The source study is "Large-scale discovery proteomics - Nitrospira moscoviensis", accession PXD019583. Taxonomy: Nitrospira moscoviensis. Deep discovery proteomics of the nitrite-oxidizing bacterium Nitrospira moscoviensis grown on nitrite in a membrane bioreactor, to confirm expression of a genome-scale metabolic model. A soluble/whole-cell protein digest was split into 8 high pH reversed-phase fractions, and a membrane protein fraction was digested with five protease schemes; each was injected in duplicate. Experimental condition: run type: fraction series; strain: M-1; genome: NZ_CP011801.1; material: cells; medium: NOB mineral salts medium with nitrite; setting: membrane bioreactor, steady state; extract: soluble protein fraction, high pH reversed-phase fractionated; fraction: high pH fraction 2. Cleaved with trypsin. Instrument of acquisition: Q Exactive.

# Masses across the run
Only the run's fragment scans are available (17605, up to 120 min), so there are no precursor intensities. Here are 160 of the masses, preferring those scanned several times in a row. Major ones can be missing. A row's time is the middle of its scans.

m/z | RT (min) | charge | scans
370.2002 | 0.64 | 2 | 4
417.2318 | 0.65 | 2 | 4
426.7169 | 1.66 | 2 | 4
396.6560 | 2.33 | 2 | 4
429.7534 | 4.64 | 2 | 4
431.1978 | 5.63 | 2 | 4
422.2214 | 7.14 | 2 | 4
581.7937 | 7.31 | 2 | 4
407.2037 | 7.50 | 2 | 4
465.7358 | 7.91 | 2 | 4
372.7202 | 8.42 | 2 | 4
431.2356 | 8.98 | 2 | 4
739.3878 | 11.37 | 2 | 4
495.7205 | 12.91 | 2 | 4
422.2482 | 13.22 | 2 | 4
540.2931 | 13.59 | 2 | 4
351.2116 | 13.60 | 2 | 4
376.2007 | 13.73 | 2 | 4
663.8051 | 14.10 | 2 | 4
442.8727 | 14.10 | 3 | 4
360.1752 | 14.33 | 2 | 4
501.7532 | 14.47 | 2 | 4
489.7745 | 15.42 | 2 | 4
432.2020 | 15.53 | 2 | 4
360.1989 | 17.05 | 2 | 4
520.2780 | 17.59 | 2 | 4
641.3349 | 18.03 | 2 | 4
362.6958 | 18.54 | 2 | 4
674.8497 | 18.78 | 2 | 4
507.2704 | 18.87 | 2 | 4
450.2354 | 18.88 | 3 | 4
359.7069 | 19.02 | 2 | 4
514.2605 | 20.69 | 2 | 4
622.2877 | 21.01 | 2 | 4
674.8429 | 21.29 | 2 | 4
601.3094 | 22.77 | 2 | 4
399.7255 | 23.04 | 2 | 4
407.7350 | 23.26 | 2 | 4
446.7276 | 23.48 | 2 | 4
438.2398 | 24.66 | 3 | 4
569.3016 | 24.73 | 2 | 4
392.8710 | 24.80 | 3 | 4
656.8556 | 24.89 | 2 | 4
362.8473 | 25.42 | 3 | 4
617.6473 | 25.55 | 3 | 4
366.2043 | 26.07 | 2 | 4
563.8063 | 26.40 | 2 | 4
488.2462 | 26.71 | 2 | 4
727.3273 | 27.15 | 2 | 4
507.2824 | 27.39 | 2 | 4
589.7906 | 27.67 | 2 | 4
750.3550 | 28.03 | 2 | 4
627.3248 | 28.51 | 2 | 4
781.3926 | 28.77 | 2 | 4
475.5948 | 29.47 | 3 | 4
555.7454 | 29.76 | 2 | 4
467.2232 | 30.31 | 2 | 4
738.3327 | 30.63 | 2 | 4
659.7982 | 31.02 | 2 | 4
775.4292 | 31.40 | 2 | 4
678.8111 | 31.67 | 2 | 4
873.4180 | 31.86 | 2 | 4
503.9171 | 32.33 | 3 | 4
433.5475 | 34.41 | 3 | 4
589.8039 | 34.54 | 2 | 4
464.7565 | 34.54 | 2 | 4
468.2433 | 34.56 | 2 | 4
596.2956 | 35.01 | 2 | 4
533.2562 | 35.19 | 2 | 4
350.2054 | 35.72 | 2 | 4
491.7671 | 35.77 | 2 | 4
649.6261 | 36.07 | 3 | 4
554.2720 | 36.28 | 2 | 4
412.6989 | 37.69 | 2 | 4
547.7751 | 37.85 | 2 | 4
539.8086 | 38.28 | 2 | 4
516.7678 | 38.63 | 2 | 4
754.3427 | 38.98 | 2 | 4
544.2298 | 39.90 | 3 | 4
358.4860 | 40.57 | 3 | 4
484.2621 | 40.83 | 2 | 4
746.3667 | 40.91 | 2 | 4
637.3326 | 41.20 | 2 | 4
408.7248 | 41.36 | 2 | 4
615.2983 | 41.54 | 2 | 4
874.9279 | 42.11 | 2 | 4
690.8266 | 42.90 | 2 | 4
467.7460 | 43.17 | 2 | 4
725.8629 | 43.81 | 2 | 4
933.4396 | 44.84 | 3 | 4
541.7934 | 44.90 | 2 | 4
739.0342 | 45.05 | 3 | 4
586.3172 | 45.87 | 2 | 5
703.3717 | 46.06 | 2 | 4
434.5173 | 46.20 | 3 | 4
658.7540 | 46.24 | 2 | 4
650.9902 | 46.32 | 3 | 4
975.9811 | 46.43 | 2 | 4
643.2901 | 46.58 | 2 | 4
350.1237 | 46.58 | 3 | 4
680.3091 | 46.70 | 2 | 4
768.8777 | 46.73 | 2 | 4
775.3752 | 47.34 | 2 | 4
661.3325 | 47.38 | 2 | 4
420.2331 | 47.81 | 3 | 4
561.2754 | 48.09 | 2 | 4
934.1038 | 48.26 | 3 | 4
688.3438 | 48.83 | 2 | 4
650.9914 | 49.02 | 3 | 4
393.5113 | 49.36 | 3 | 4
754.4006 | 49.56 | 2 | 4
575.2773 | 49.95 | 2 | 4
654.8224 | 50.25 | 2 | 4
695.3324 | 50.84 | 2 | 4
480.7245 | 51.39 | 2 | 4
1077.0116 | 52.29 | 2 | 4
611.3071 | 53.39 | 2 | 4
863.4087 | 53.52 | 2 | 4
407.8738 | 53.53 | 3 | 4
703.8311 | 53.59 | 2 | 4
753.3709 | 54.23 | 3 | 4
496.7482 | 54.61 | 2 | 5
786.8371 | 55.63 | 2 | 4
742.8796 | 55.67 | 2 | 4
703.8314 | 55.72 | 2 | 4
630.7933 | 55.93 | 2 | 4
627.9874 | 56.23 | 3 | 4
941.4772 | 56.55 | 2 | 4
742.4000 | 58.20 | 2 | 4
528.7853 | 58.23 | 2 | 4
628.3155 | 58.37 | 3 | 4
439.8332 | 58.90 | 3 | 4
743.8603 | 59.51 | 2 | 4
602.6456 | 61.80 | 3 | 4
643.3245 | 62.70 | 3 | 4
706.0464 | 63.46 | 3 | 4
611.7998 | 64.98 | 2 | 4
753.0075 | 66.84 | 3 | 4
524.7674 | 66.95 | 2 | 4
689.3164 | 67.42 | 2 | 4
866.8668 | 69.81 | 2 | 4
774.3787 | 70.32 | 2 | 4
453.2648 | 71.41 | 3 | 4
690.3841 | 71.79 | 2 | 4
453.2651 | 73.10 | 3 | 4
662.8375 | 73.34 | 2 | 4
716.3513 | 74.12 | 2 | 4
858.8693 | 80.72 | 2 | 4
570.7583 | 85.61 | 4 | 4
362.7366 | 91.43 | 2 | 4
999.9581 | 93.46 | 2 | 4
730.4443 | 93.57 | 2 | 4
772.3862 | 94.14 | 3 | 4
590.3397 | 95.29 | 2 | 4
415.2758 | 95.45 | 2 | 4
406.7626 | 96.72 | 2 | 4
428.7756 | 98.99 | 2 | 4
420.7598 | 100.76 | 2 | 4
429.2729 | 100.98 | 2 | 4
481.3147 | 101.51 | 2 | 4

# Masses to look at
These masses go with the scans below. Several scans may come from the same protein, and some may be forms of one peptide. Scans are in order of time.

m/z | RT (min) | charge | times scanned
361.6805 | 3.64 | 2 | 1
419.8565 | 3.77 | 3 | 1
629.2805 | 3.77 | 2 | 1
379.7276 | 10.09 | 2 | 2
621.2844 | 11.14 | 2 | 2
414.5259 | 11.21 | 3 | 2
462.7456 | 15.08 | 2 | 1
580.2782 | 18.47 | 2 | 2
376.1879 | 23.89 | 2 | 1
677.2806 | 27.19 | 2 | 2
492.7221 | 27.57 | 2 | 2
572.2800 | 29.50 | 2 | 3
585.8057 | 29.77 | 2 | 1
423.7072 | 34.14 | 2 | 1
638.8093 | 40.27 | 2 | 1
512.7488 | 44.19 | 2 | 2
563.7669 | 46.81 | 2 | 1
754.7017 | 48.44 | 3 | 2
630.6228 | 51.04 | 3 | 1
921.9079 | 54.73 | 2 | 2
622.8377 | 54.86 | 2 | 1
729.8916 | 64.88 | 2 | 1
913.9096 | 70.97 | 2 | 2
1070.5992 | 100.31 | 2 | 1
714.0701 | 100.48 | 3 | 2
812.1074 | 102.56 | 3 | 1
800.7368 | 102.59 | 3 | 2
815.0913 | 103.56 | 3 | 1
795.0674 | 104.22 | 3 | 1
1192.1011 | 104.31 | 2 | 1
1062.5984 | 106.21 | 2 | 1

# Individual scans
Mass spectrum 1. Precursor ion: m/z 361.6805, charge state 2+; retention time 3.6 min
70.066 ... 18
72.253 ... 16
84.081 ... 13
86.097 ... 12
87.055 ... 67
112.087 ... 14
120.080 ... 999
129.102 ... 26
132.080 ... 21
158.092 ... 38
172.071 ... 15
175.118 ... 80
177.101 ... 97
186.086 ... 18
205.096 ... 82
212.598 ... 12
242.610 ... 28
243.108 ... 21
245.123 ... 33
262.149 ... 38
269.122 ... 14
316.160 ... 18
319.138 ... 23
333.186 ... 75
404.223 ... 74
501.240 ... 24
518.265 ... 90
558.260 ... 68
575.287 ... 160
Fragment matches: 175.12: y1 | 262.15: y2 | 333.19: y3 | 404.22: y4 | 518.27: y5 | 575.29: y6 | 205.10: b2 | 319.14: b3 | 158.09: y1-NH3 | 245.12: y2-NH3 | 316.16: y3-NH3 | 501.24: y5-NH3 | 558.26: y6-NH3 | 177.10: a2 | 172.07: internal GN | 186.09: internal NA | 243.11: internal GNA | 87.06: immonium N | 112.09: immonium R-NH3 | 120.08: immonium F
Sequences that fit:
1. FGNAASR: 99%
Protein: Cysteine desulfurase IscS (iscS, A0A0K2GIC1)

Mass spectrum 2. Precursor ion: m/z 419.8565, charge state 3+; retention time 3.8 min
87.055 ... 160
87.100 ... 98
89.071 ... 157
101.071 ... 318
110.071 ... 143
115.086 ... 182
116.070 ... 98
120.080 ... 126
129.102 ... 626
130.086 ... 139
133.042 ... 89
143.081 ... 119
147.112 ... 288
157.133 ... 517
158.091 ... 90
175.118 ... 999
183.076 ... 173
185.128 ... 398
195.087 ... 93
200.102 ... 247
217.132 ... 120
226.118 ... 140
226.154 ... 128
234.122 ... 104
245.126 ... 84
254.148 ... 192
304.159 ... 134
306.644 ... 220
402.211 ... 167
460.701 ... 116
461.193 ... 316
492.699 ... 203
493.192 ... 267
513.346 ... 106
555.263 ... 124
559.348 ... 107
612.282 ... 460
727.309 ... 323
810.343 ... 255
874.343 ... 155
Fragment matches: 175.12: y1 | 304.16: y2 | 555.26: y5 | 612.28: y6 | 306.64: y6++ | 727.31: y7 | 874.34: y8 | 185.13: b2 | 158.09: y1-NH3 | 810.34: y8-CH4SO | 492.70: y9-H2O++ | 493.19: y9-NH3++ | 157.13: a2 | 115.09: internal AA-CO | 143.08: internal AA | 195.09: internal GH | 200.10: internal AQ | 101.07: immonium Q | 110.07: immonium H
Sequences that fit:
1. IAAQM[Oxidation]DGGGHER: 99%
Protein: Cysteine desulfurase IscS (iscS, A0A0K2GIC1)

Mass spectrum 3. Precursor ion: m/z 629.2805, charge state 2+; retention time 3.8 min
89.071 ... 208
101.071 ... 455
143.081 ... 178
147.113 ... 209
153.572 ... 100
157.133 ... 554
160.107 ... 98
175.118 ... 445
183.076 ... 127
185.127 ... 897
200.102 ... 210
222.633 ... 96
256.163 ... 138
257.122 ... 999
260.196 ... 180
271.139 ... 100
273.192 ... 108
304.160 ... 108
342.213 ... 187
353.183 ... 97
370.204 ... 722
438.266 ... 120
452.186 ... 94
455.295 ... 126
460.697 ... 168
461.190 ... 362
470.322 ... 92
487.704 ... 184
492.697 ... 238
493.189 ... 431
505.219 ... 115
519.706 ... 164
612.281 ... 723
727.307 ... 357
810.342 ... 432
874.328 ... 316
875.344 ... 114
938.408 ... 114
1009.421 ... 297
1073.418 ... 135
The same neutral mass as scan 2, in a different charge state and at about the same time. The peaks in common include scan 2's b2, y1, y2, y6 and y7.
Fragment matches: 175.12: y1 | 304.16: y2 | 612.28: y6 | 727.31: y7 | 185.13: b2 | 256.16: b3 | 810.34: y8-CH4SO | 938.41: y9-CH4SO | 492.70: y9-H2O++ | 493.19: y9-NH3++ | 157.13: a2 | 271.14: internal AAQ | 101.07: immonium Q
Sequences that fit:
1. IAAQM[Oxidation]DGGGHER: 99%
Protein: Cysteine desulfurase IscS (iscS, A0A0K2GIC1)

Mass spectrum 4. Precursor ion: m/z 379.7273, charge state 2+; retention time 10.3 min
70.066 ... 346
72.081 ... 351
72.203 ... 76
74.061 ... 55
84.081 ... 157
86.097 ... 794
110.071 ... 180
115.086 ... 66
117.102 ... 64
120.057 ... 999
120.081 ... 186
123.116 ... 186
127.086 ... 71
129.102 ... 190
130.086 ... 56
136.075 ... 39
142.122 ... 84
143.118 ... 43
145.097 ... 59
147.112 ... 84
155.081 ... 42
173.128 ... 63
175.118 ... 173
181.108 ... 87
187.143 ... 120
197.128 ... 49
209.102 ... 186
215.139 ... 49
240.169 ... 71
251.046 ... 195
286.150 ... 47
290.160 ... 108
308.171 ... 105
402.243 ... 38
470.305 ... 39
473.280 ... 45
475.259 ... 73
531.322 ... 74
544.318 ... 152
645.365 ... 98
Fragment matches: 175.12: y1 | 402.24: y3 | 473.28: y4 | 544.32: y5 | 645.37: y6 | 215.14: b2 | 286.15: y2-NH3 | 197.13: b2-H2O | 187.14: a2 | 72.08: immonium V | 74.06: immonium T | 86.10: immonium L/I
Sequences that fit:
1. ITAAVQR: 99%
Protein: HD-GYP domain-containing protein (NITMOv2_1853, A0A0K2GBE7)

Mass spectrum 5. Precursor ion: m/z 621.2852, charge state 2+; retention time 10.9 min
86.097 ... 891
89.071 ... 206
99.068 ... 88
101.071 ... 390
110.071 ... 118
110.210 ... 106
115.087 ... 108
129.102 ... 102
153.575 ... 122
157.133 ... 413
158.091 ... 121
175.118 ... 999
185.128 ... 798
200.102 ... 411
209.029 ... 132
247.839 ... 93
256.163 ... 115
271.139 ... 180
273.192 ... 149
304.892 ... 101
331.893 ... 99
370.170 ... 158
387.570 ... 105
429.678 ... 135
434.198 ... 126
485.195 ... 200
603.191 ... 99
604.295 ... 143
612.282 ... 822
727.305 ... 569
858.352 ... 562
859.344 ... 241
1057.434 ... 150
Compared with scan 3, this peptide measures about 15.99 Da lighter. Recurring here: scan 3's b2, b3, y1, y6 and y7.
Fragment matches: 175.12: y1 | 612.28: y6 | 727.31: y7 | 858.35: y8 | 429.68: y8++ | 1057.43: y10 | 185.13: b2 | 256.16: b3 | 158.09: y1-NH3 | 485.20: y9-NH3++ | 157.13: a2 | 200.10: internal AQ | 271.14: internal AAQ | 86.10: immonium L/I | 101.07: immonium Q | 110.07: immonium H
Sequences that fit:
1. IAAQMDGGGHER: 99%
Protein: Cysteine desulfurase IscS (iscS, A0A0K2GIC1)

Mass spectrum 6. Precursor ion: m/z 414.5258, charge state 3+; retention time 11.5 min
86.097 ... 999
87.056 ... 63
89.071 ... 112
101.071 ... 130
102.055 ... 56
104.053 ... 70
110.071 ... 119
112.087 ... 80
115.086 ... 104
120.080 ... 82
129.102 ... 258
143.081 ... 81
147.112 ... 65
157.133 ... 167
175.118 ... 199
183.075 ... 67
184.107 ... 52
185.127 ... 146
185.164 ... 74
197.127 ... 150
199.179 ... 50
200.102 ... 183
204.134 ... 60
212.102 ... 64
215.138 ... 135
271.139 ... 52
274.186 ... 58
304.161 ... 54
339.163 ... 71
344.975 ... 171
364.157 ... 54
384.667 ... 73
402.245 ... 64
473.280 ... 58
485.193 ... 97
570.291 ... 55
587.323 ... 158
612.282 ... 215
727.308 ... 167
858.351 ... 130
The same neutral mass as scan 5, in a different charge state. The peaks in common include scan 5's b2, y1, y6, y7 and y8.
Fragment matches: 175.12: y1 | 304.16: y2 | 612.28: y6 | 727.31: y7 | 364.16: y7++ | 858.35: y8 | 185.13: b2 | 485.19: y9-NH3++ | 157.13: a2 | 115.09: internal AA-CO | 143.08: internal AA | 200.10: internal AQ | 271.14: internal AAQ | 86.10: immonium L/I | 101.07: immonium Q | 102.06: immonium E | 104.05: immonium M | 110.07: immonium H | 112.09: immonium R-NH3
Sequences that fit:
1. IAAQMDGGGHER: 99%
Protein: Cysteine desulfurase IscS (iscS, A0A0K2GIC1)

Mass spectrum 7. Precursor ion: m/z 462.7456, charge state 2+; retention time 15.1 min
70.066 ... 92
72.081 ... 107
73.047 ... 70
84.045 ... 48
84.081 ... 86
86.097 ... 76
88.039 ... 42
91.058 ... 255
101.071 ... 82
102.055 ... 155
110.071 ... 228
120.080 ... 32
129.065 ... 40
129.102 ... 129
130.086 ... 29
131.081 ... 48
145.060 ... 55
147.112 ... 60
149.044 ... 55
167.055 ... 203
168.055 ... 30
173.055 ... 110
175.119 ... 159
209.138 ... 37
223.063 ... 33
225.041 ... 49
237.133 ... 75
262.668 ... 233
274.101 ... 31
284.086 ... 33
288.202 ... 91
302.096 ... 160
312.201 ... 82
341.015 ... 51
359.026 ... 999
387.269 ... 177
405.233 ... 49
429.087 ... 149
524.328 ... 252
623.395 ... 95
Fragment matches: 175.12: y1 | 288.20: y2 | 387.27: y3 | 524.33: y4 | 262.67: y4++ | 623.40: y5 | 312.20: y5++ | 405.23: y7++ | 173.06: b2 | 302.10: b3 | 284.09: b3-H2O | 88.04: a1 | 145.06: a2 | 274.10: a3 | 209.14: internal VH-CO | 237.13: internal VH | 72.08: immonium V | 84.05: immonium E-H2O | 86.10: immonium L/I | 102.06: immonium E | 110.07: immonium H
Sequences that fit:
1. DGEVHVIR: 99%
Protein: Diaminopimelate decarboxylase (lysA, A0A0K2G781)

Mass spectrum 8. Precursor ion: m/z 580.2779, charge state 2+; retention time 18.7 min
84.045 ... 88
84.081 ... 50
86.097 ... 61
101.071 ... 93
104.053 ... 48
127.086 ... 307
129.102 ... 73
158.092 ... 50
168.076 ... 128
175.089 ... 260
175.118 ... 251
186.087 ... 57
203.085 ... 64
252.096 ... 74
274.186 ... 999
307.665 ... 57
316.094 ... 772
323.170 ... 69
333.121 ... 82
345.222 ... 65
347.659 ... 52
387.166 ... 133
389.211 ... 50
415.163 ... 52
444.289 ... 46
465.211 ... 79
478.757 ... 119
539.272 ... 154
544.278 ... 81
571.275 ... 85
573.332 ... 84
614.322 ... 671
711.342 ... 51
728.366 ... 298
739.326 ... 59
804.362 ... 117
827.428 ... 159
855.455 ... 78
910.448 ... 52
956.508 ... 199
Fragment matches: 175.12: y1 | 274.19: y2 | 389.21: y3 | 614.32: y5 | 307.67: y5++ | 728.37: y6 | 827.43: y7 | 186.09: b2 | 333.12: b3 | 711.34: y6-NH3 | 168.08: b2-H2O | 316.09: b3-NH3 | 415.16: b4-NH3 | 101.07: a1 | 158.09: a2 | 571.28: precursor-H2O++ | 84.05: immonium Q-NH3 | 104.05: immonium M
Sequences that fit:
1. QGM[Oxidation]VNPQDVR: 99%
Protein: Cysteine desulfurase IscS (iscS, A0A0K2GIC1)

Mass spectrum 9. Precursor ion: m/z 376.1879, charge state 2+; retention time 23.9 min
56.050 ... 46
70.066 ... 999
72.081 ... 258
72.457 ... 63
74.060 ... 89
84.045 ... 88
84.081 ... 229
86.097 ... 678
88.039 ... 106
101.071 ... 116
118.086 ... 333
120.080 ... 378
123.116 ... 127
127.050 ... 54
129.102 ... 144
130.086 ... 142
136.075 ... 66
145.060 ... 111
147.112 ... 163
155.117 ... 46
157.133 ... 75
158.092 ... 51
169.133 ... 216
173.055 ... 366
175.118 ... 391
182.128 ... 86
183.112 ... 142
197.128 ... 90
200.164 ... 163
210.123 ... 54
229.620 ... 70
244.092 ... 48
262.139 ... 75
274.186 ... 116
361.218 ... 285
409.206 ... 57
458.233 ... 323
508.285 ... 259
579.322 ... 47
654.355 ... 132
Fragment matches: 175.12: y1 | 274.19: y2 | 361.22: y3 | 508.29: y4 | 579.32: y5 | 173.06: b2 | 244.09: b3 | 158.09: y1-NH3 | 88.04: a1 | 145.06: a2 | 72.08: immonium V | 120.08: immonium F
Sequences that fit:
1. DGAFSVR: 99%
Protein: HEAT repeat domain-containing protein (NITMOv2_3656, A0A0K2GGG0)

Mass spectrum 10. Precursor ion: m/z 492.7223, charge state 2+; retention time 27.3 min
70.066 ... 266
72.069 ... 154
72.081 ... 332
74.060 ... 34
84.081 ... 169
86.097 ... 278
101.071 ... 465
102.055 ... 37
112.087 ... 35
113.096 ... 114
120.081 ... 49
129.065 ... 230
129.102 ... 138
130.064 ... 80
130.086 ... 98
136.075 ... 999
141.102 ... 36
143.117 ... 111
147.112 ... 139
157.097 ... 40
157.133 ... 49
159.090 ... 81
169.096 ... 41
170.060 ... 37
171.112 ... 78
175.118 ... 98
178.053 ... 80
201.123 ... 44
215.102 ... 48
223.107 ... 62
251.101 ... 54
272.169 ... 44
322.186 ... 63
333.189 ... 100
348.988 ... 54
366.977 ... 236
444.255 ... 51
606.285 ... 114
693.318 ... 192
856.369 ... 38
Fragment matches: 147.11: y1 | 333.19: y2 | 606.29: y5 | 693.32: y6 | 856.37: y7 | 129.07: b2 | 129.10: y1-H2O | 130.09: y1-NH3 | 101.07: a2 | 223.11: internal YS-CO | 251.10: internal YS | 74.06: immonium T | 84.08: immonium K-NH3 | 136.08: immonium Y | 159.09: immonium W
Sequences that fit:
1. GAYSN[Deamidated]GTWK: 95%
Protein: Putative nitrite oxidoreductase, membrane subunit (NITMOv2_0740, A0A0K2G877)

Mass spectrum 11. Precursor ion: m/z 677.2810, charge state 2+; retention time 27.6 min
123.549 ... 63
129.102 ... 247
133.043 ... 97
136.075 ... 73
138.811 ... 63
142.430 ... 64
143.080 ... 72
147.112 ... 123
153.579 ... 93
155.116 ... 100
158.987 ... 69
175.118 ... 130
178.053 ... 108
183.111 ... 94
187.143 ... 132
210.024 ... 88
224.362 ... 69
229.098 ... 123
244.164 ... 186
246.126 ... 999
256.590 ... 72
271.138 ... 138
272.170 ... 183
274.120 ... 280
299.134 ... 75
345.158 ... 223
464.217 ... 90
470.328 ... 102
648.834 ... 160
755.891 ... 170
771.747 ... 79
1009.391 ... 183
Fragment matches: no ion series assigned
Sequences that fit: unknown

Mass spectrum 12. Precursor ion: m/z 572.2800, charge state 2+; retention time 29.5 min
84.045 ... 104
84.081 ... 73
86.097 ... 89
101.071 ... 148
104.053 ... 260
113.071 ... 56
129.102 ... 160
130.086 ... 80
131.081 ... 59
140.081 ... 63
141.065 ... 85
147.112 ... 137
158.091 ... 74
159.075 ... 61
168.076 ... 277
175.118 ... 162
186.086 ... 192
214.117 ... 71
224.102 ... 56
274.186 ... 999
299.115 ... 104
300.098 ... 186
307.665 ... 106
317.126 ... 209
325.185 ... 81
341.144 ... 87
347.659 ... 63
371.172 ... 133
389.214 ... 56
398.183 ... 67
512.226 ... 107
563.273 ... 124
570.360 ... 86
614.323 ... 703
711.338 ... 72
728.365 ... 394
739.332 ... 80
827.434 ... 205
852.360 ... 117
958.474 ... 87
Against scan 8, this peptide measures about 16.00 Da lighter. The peaks in common include scan 8's b2, y1, y2, y3, y5, y5++, y6 and y7. Moved by the same mass: that scan's b3 to 317.13.
Fragment matches: 175.12: y1 | 274.19: y2 | 389.21: y3 | 614.32: y5 | 307.67: y5++ | 728.37: y6 | 827.43: y7 | 958.47: y8 | 186.09: b2 | 317.13: b3 | 711.34: y6-NH3 | 168.08: b2-H2O | 299.12: b3-H2O | 300.10: b3-NH3 | 398.18: b4-H2O | 512.23: b5-H2O | 852.36: b8-H2O | 101.07: a1 | 158.09: a2 | 563.27: precursor-H2O++ | 214.12: internal VN | 341.14: internal PQD | 84.05: immonium Q-NH3 | 104.05: immonium M
Sequences that fit:
1. QGMVNPQDVR: 99%
Protein: Cysteine desulfurase IscS (iscS, A0A0K2GIC1)

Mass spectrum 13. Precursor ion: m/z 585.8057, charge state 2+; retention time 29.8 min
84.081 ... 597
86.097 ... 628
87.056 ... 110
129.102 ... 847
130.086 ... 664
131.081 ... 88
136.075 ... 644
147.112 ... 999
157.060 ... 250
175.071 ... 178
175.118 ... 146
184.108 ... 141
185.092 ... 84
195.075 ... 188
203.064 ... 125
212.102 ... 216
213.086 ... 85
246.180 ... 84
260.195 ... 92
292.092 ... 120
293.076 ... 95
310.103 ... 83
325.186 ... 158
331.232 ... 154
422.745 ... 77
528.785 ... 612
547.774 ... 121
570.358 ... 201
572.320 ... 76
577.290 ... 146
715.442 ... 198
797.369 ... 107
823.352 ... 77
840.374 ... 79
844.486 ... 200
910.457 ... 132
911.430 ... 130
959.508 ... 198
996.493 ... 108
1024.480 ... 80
Fragment matches: 147.11: y1 | 260.20: y2 | 331.23: y3 | 715.44: y6 | 844.49: y7 | 422.75: y7++ | 959.51: y8 | 528.79: y9++ | 212.10: b2 | 840.37: b7 | 129.10: y1-H2O | 130.09: y1-NH3 | 195.08: b2-NH3 | 310.10: b3-NH3 | 823.35: b7-NH3 | 87.06: a1 | 184.11: a2 | 577.29: precursor-NH3++ | 185.09: internal PD-CO | 213.09: internal PD | 84.08: immonium K-NH3 | 86.10: immonium L/I
Sequences that fit:
1. NPDEIRDALK: 99%
Protein: Diaminopimelate decarboxylase (lysA, A0A0K2G781)

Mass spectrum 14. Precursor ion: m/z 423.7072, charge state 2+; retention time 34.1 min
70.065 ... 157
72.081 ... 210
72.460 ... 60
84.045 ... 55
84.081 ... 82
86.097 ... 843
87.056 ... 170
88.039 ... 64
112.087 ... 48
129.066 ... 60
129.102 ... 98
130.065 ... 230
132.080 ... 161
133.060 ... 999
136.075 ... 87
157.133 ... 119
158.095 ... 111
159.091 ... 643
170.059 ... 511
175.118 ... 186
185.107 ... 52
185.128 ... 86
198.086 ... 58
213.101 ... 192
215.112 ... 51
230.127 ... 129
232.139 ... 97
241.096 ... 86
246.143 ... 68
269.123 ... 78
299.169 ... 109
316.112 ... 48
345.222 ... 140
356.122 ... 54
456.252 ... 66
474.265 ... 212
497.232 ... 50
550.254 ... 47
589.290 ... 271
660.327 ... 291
Fragment matches: 175.12: y1 | 232.14: y2 | 345.22: y3 | 474.27: y4 | 589.29: y5 | 660.33: y6 | 215.11: y2-NH3 | 456.25: y4-H2O | 230.13: a2 | 316.11: internal ADE | 84.05: immonium E-H2O | 86.10: immonium L/I | 88.04: immonium D | 112.09: immonium R-NH3 | 159.09: immonium W
Sequences that fit:
1. WADELGR: 99%
Protein: Alpha-1,4-glucan:maltose-1-phosphate maltosyltransferase (glgE, A0A0K2GI06)

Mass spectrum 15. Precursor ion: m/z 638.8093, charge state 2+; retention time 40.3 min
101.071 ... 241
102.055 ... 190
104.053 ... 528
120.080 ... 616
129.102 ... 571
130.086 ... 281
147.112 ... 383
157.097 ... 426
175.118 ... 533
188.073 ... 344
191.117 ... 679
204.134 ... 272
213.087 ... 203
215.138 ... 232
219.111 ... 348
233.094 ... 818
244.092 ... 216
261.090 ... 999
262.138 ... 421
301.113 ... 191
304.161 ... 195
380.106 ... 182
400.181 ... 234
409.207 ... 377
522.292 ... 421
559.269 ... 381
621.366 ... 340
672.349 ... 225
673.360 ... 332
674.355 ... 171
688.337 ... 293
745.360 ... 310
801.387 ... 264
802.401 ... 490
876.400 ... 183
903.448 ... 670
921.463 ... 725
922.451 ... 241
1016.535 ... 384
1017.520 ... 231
Fragment matches: 175.12: y1 | 304.16: y2 | 673.36: y5 | 802.40: y6 | 903.45: y7 | 1016.54: y8 | 261.09: b2 | 233.09: a2 | 101.07: immonium Q | 102.06: immonium E | 104.05: immonium M
Sequences that fit:
1. MELTEQQIER: 99%
Protein: Molybdopterin-synthase adenylyltransferase (moeB, A0A0K2GDY5)

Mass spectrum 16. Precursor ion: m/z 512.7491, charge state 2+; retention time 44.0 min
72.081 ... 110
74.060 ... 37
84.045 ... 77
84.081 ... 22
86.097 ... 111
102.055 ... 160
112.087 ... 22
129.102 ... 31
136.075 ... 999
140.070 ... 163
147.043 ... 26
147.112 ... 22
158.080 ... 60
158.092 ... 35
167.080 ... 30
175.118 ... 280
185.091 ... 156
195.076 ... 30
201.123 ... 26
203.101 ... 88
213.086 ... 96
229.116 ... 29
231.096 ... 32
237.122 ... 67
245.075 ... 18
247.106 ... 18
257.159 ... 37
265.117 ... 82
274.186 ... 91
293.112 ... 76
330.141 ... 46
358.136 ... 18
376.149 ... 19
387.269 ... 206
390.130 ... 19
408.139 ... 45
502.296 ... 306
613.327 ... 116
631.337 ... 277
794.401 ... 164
Fragment matches: 175.12: y1 | 274.19: y2 | 387.27: y3 | 502.30: y4 | 631.34: y5 | 794.40: y6 | 231.10: b2 | 158.09: y1-NH3 | 257.16: y2-NH3 | 613.33: y5-H2O | 213.09: b2-H2O | 376.15: b3-H2O | 102.06: a1 | 203.10: a2 | 201.12: internal DL-CO | 229.12: internal DL | 237.12: internal TY-CO | 245.08: internal ED | 247.11: internal TY-H2O | 265.12: internal TY | 293.11: internal YE | 390.13: internal YED-H2O | 408.14: internal YED | 72.08: immonium V | 74.06: immonium T | 84.05: immonium E-H2O | 86.10: immonium L/I | 112.09: immonium R-NH3 | 136.08: immonium Y
Sequences that fit:
1. ETYEDLVR: 99%
Protein: Diaminopimelate decarboxylase (lysA, A0A0K2G781)

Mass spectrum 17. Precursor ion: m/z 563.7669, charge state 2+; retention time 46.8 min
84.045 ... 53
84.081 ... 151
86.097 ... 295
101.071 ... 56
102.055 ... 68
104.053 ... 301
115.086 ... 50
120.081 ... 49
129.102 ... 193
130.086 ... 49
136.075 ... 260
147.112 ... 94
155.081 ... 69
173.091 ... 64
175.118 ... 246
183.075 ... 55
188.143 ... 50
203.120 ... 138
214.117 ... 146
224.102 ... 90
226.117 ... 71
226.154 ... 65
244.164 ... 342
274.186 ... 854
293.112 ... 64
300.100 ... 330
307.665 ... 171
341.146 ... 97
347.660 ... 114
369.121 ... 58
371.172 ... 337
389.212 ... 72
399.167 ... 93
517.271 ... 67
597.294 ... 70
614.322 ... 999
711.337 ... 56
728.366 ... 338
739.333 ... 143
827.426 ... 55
Against scan 12, the neutral mass is about 17.03 Da lighter. Shared peaks include scan 12's y1, y2, y3, y5, y5++, y6 and y7. Moved by the same mass: scan 12's b3 to 300.10.
Fragment matches: 175.12: y1 | 274.19: y2 | 389.21: y3 | 517.27: y4 | 614.32: y5 | 307.67: y5++ | 728.37: y6 | 827.43: y7 | 300.10: b3 | 399.17: b4 | 597.29: y5-NH3 | 711.34: y6-NH3 | 84.05: a1 | 371.17: a4 | 214.12: internal VN | 226.12: internal PQ | 341.15: internal PQD | 101.07: immonium Q | 104.05: immonium M
Sequences that fit:
1. [Gln->pyro-Glu]-QGMVNPQDVR: 99%
Protein: Cysteine desulfurase IscS (iscS, A0A0K2GIC1)

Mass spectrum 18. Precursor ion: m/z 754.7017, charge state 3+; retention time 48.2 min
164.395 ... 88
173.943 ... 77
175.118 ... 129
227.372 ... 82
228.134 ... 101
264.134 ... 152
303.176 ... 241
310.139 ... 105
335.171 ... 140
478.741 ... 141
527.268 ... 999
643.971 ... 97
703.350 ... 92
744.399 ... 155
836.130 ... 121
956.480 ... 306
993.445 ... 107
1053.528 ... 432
Fragment matches: 175.12: y1 | 303.18: y2 | 744.40: y6 | 956.48: y8 | 478.74: y8++ | 1053.53: y9 | 527.27: y9++ | 703.35: y13++ | 310.14: internal PPD
Sequences that fit:
1. LAGQESAAEPPSAPPDQIAEQR: 90%
Protein: HD-GYP domain-containing protein (NITMOv2_1853, A0A0K2GBE7)

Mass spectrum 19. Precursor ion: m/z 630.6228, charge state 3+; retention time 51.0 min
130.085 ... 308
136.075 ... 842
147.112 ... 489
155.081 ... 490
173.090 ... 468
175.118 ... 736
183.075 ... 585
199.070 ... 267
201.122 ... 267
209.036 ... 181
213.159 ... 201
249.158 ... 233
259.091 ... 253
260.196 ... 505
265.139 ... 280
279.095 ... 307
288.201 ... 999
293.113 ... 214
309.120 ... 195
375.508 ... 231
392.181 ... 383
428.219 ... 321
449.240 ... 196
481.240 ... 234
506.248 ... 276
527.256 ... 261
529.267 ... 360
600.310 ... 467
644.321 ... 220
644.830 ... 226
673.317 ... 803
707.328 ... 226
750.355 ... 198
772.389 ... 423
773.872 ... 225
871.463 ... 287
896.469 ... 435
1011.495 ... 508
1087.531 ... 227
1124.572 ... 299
Fragment matches: 147.11: y1 | 260.20: y2 | 896.47: y7 | 1011.50: y8 | 506.25: y8++ | 1124.57: y9 | 644.32: y10++ | 130.09: y1-NH3 | 183.08: b2-H2O | 173.09: a2 | 392.18: internal YLD | 136.08: immonium Y
Sequences that fit:
1. EAGSEEYLDSEKYEIK: 90%
Protein: Alpha-1,4-glucan:maltose-1-phosphate maltosyltransferase (glgE, A0A0K2GI06)

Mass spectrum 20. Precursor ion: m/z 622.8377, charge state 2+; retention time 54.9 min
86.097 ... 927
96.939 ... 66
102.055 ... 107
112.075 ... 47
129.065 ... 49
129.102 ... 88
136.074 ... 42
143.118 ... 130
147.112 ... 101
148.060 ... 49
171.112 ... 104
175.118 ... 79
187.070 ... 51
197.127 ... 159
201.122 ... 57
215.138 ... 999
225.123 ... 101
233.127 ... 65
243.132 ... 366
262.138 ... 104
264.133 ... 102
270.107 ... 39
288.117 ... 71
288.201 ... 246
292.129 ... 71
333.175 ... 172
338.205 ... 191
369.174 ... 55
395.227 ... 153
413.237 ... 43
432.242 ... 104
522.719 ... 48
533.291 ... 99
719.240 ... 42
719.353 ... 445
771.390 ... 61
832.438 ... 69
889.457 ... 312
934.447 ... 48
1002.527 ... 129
Fragment matches: 147.11: y1 | 262.14: y2 | 333.18: y3 | 432.24: y4 | 533.29: y5 | 719.35: y7 | 832.44: y8 | 889.46: y9 | 243.13: b2 | 413.24: b4 | 129.10: y1-H2O | 225.12: b2-H2O | 338.21: b3-H2O | 395.23: b4-H2O | 102.06: a1 | 215.14: a2 | 143.12: internal LG-CO | 171.11: internal LG | 187.07: internal GE | 201.12: internal TV | 270.11: internal GET-H2O | 288.12: internal GET | 86.10: immonium L/I
Sequences that fit:
1. EILGIGETVADK: 99%
Protein: Molybdopterin-synthase adenylyltransferase (moeB, A0A0K2GDY5)

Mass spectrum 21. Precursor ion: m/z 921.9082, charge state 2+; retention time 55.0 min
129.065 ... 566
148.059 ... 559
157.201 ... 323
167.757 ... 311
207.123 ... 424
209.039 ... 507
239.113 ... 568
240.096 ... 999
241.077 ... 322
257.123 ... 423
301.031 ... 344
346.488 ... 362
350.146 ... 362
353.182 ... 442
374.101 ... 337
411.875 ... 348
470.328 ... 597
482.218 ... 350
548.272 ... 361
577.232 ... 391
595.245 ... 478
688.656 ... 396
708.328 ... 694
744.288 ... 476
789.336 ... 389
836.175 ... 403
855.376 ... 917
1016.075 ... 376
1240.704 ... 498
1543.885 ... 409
Fragment matches: 148.06: y1 | 855.38: y8 | 257.12: b2 | 239.11: b2-H2O | 240.10: b2-NH3 | 353.18: b3-NH3 | 482.22: b4-NH3 | 744.29: b6-NH3 | 350.15: internal PHD | 595.25: internal PHDSSA
Sequences that fit:
1. QQLEDM[Oxidation]LNPHDSSALE: 60%
Protein: PilZ domain-containing protein (NITMOv2_1315, A0A0K2G9W6), if the peptide is right

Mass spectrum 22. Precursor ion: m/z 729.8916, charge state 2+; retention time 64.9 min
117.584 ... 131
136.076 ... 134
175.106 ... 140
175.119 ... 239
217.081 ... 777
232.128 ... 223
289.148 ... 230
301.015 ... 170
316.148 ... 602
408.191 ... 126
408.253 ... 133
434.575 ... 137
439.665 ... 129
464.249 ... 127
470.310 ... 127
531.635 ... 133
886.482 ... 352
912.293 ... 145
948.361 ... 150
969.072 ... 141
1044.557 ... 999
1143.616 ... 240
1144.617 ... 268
Fragment matches: 175.12: y1 | 886.48: y8 | 1044.56: y10 | 1143.62: y11 | 217.08: b2 | 316.15: b3 | 1144.62: y11 isotope
Sequences that fit:
1. TDVVGTGVLLEEAR: 90%
Protein: dTDP-glucose 4,6-dehydratase (rmlB, A0A0K2GGY4)

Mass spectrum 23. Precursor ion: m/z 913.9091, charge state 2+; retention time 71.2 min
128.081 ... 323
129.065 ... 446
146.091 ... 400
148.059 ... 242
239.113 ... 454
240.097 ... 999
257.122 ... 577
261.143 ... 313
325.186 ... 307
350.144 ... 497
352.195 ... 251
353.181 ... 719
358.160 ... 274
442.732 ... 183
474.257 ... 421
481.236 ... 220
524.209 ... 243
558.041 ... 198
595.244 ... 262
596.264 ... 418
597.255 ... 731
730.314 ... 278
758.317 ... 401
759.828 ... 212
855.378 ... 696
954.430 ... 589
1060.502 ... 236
Fragment matches: 148.06: y1 | 261.14: y2 | 758.32: y7 | 855.38: y8 | 257.12: b2 | 239.11: b2-H2O | 240.10: b2-NH3 | 352.20: b3-H2O | 353.18: b3-NH3 | 481.24: b4-H2O | 596.26: b5-H2O | 954.43: b8-H2O | 325.19: internal LNP | 350.14: internal PHD | 358.16: internal LED | 524.21: internal PHDSS | 595.24: internal PHDSSA
Sequences that fit:
1. QQLEDMLNPHDSSALE: 90%
Protein: PilZ domain-containing protein (NITMOv2_1315, A0A0K2G9W6)

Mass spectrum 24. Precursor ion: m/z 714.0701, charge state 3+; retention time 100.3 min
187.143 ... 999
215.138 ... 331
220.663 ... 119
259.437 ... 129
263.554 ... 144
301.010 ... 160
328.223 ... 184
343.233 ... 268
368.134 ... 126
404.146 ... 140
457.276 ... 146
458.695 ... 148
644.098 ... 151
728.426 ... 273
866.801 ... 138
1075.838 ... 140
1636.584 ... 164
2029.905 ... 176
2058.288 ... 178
Fragment matches: 343.23: y3 | 457.28: y4 | 728.43: y7 | 215.14: b2 | 328.22: b3 | 187.14: a2
Sequences that fit:
1. TILISVMLANNEIGTINPVK: 90%
Protein: Cysteine desulfurase IscS (iscS, A0A0K2GIC1)

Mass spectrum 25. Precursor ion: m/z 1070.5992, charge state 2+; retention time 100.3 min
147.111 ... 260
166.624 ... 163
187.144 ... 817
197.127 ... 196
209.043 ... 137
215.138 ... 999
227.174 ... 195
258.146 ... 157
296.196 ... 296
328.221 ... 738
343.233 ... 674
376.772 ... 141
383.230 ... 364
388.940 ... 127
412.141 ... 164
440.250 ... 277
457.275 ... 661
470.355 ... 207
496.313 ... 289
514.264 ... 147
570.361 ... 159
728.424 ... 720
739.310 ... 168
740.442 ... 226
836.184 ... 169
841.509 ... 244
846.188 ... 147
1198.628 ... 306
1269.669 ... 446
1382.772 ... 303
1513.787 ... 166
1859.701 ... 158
The same neutral mass as scan 24, at another charge and at about the same time. Recurring here: scan 24's b2, b3, y3, y4 and y7.
Fragment matches: 147.11: y1 | 343.23: y3 | 457.28: y4 | 570.36: y5 | 728.42: y7 | 841.51: y8 | 1198.63: y11 | 1269.67: y12 | 1382.77: y13 | 1513.79: y14 | 215.14: b2 | 328.22: b3 | 440.25: y4-NH3 | 197.13: b2-H2O | 740.44: b7-H2O | 187.14: a2 | 227.17: internal IL
Sequences that fit:
1. TILISVMLANNEIGTINPVK: 99%
Protein: Cysteine desulfurase IscS (iscS, A0A0K2GIC1)

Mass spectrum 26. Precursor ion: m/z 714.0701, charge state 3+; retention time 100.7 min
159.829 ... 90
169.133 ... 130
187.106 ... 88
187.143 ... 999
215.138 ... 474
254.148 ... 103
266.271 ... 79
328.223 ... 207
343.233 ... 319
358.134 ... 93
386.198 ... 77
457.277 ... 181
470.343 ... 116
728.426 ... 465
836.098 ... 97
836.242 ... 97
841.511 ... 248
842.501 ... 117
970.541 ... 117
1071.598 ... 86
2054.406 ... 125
Same precursor as scan 24 and at about the same time. Recurring here: that scan's b2, b3, y3, y4 and y7.
Fragment matches: 343.23: y3 | 457.28: y4 | 728.43: y7 | 841.51: y8 | 970.54: y9 | 215.14: b2 | 328.22: b3 | 187.14: a2 | 187.11: internal SV | 358.13: internal NNE
Sequences that fit:
1. TILISVMLANNEIGTINPVK: 90%
Protein: Cysteine desulfurase IscS (iscS, A0A0K2GIC1)

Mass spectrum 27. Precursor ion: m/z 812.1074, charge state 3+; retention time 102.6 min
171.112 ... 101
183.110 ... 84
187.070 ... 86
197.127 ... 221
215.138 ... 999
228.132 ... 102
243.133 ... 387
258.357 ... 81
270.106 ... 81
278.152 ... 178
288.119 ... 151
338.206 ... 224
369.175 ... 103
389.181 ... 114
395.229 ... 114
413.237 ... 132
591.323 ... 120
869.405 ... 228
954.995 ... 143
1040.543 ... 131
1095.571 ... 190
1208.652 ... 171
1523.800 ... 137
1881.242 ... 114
Fragment matches: 278.15: y2 | 869.41: y7 | 1095.57: y9 | 1208.65: y10 | 955.00: y17++ | 243.13: b2 | 413.24: b4 | 389.18: y3-H2O | 338.21: b3-H2O | 395.23: b4-H2O | 215.14: a2 | 171.11: internal LG | 187.07: internal GE | 228.13: internal GIG | 270.11: internal GET-H2O | 288.12: internal GET
Sequences that fit:
1. EILGIGETVADKLLIYDALEMK: 90%
Protein: Molybdopterin-synthase adenylyltransferase (moeB, A0A0K2GDY5)

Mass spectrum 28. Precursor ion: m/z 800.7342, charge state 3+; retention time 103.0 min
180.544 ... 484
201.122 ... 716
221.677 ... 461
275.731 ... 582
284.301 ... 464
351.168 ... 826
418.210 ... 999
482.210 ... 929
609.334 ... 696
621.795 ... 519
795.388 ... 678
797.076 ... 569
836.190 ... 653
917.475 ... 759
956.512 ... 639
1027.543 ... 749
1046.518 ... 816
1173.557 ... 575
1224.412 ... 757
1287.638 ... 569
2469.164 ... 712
Fragment matches: 351.17: y3 | 482.21: y4 | 609.33: b6 | 956.51: b9 | 1027.54: b10 | 418.21: y4-CH4SO | 917.48: y9-CH4SO | 1046.52: y10-CH4SO
Sequences that fit:
1. LPGNLNISFAYVEGESLLMGM[Oxidation]K selected as M+1: 60%
Protein: Cysteine desulfurase IscS (iscS, A0A0K2GIC1), if the peptide is right

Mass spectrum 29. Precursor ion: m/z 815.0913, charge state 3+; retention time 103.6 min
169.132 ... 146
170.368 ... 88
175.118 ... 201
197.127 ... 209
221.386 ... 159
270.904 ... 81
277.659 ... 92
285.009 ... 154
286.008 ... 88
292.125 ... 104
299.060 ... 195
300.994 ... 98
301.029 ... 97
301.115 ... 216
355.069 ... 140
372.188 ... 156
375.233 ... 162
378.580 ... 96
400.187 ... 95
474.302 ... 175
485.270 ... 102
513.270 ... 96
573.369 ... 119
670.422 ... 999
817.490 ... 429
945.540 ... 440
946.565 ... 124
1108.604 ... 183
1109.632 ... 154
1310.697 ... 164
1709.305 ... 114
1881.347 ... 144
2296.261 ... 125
Fragment matches: 175.12: y1 | 375.23: y3 | 474.30: y4 | 573.37: y5 | 670.42: y6 | 817.49: y7 | 945.54: y8 | 1108.60: y9 | 1310.70: y11 | 301.12: b4 | 400.19: b5 | 513.27: b6 | 372.19: a5 | 485.27: a6 | 169.13: internal PV-CO | 197.13: internal PV | 292.13: internal YQ
Sequences that fit:
1. AGGDVLALSYWTTYQFPVVVTR: 99%
Protein: dTDP-glucose 4,6-dehydratase (rmlB, A0A0K2GGY4)

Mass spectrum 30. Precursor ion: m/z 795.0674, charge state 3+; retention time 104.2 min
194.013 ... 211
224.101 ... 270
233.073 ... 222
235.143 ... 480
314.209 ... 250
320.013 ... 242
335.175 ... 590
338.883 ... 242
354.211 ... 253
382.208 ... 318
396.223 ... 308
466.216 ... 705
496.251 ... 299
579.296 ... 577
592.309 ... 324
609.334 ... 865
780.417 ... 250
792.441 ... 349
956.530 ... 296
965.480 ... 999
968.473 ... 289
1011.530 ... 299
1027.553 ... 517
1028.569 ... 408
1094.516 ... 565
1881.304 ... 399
Fragment matches: 335.18: y3 | 466.22: y4 | 579.30: y5 | 965.48: y9 | 1094.52: y10 | 382.21: b4 | 609.33: b6 | 956.53: b9 | 1027.55: b10 | 592.31: b6-NH3 | 354.21: a4 | 314.21: internal SLL | 496.25: internal PGNLN
Sequences that fit:
1. LPGNLNISFAYVEGESLLMGMK: 90%
Protein: Cysteine desulfurase IscS (iscS, A0A0K2GIC1)

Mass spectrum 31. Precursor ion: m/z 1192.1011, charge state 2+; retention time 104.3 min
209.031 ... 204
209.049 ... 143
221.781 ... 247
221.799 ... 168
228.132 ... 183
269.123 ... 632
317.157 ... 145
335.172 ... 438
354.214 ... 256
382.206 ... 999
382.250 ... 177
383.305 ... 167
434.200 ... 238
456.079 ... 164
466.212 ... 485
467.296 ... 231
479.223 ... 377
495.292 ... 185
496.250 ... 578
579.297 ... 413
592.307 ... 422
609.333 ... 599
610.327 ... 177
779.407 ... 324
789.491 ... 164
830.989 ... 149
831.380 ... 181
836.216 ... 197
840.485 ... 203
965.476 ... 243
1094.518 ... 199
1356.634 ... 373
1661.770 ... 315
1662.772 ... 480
The same neutral mass as scan 30, at another charge and at about the same time. The peaks in common include that scan's b4, b6, y3, y4, y5, y9 and y10.
Fragment matches: 335.17: y3 | 466.21: y4 | 579.30: y5 | 779.41: y7 | 965.48: y9 | 1094.52: y10 | 1356.63: y12 | 1661.77: y15 | 382.21: b4 | 495.29: b5 | 609.33: b6 | 592.31: b6-NH3 | 354.21: a4 | 467.30: a5 | 228.13: internal NL | 269.12: internal PGN | 496.25: internal PGNLN | 1662.77: y15 isotope
Sequences that fit:
1. LPGNLNISFAYVEGESLLMGMK: 99%
Protein: Cysteine desulfurase IscS (iscS, A0A0K2GIC1)

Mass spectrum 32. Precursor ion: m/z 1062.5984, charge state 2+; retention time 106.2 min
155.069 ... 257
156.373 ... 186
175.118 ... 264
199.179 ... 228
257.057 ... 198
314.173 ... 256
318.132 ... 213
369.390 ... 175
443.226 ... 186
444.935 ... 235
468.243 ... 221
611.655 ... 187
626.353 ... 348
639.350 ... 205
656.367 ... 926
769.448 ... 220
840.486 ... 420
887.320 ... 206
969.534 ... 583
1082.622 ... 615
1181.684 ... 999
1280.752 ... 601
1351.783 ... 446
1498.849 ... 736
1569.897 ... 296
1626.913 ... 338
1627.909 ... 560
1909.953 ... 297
Fragment matches: 175.12: y1 | 656.37: y6 | 769.45: y7 | 840.49: y8 | 969.53: y9 | 1082.62: y10 | 1181.68: y11 | 1280.75: y12 | 1351.78: y13 | 1498.85: y14 | 1569.90: y15 | 1626.91: y16 | 626.35: b7 | 639.35: y6-NH3 | 199.18: a2 | 1627.91: y16 isotope
Sequences that fit:
1. LLEAAGAFAVVLEAIPAELAR: 99%
Protein: 3-methyl-2-oxobutanoate hydroxymethyltransferase (panB, A0A0K2G807)

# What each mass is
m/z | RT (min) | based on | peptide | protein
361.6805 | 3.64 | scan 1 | FGNAASR | iscS
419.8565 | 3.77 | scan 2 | IAAQM[Oxidation]DGGGHER | iscS
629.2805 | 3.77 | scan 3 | IAAQM[Oxidation]DGGGHER | iscS
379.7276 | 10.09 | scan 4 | ITAAVQR | HD-GYP domain-containing protein (A0A0K2GBE7)
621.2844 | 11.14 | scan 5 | IAAQMDGGGHER | iscS
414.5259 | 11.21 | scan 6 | IAAQMDGGGHER | iscS
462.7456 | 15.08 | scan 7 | DGEVHVIR | lysA
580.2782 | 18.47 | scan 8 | QGM[Oxidation]VNPQDVR | iscS
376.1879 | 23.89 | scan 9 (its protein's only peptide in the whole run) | DGAFSVR | HEAT repeat domain-containing protein (A0A0K2GGG0) (rests on one peptide)
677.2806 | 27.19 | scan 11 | unknown | -
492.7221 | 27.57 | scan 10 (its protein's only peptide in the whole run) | GAYSN[Deamidated]GTWK | Putative nitrite oxidoreductase, membrane subunit (A0A0K2G877) (rests on one peptide)
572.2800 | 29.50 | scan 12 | QGMVNPQDVR | iscS
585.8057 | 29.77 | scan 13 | NPDEIRDALK | lysA
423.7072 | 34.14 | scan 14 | WADELGR | glgE
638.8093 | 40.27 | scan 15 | MELTEQQIER | moeB
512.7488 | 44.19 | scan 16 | ETYEDLVR | lysA
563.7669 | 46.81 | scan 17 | [Gln->pyro-Glu]-QGMVNPQDVR | iscS
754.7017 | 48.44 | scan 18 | LAGQESAAEPPSAPPDQIAEQR | HD-GYP domain-containing protein (A0A0K2GBE7)
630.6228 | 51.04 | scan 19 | EAGSEEYLDSEKYEIK | glgE
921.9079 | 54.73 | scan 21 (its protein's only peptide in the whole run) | QQLEDM[Oxidation]LNPHDSSALE (uncertain) | PilZ domain-containing protein (A0A0K2G9W6), if the peptide is right (rests on one peptide)
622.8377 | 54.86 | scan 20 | EILGIGETVADK | moeB
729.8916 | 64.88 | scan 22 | TDVVGTGVLLEEAR | rmlB
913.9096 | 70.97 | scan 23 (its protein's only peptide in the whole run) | QQLEDMLNPHDSSALE | PilZ domain-containing protein (A0A0K2G9W6) (rests on one peptide)
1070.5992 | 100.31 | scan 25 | TILISVMLANNEIGTINPVK | iscS
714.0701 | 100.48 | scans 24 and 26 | TILISVMLANNEIGTINPVK | iscS
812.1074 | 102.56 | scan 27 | EILGIGETVADKLLIYDALEMK | moeB
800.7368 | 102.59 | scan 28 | LPGNLNISFAYVEGESLLMGM[Oxidation]K selected as M+1 (uncertain) | iscS, if the peptide is right
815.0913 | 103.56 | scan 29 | AGGDVLALSYWTTYQFPVVVTR | rmlB
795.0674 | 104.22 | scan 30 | LPGNLNISFAYVEGESLLMGMK | iscS
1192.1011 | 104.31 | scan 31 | LPGNLNISFAYVEGESLLMGMK | iscS
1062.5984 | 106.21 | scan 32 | LLEAAGAFAVVLEAIPAELAR | panB

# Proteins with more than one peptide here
- Scans 1, 2, 3, 5, 6, 8, 12, 17, 24, 25, 26, 30 and 31: 5 peptides of Cysteine desulfurase IscS (iscS, A0A0K2GIC1). These scans cover residues 31-37, 128-137, 144-163, 226-237 and 298-319 of its 405 residues. Scan 28 may belong here too.
- Scans 4 and 18: 2 peptides of HD-GYP domain-containing protein (NITMOv2_1853, A0A0K2GBE7). These scans cover residues 461-489 of its 693 residues.
- Scans 7, 13 and 16: 3 peptides of Diaminopimelate decarboxylase (lysA, A0A0K2G781). These scans cover residues 107-116, 394-401 and 404-411 of its 420 residues.
- Scans 14 and 19: 2 peptides of Alpha-1,4-glucan:maltose-1-phosphate maltosyltransferase (glgE, A0A0K2GI06). These scans cover residues 144-150 and 513-528 of its 664 residues.
- Scans 15, 20 and 27: 3 peptides of Molybdopterin-synthase adenylyltransferase (moeB, A0A0K2GDY5). These scans cover residues 1-10 and 212-233 of its 267 residues.
- Scans 22 and 29: 2 peptides of dTDP-glucose 4,6-dehydratase (rmlB, A0A0K2GGY4). These scans cover residues 98-111 and 152-173 of its 341 residues.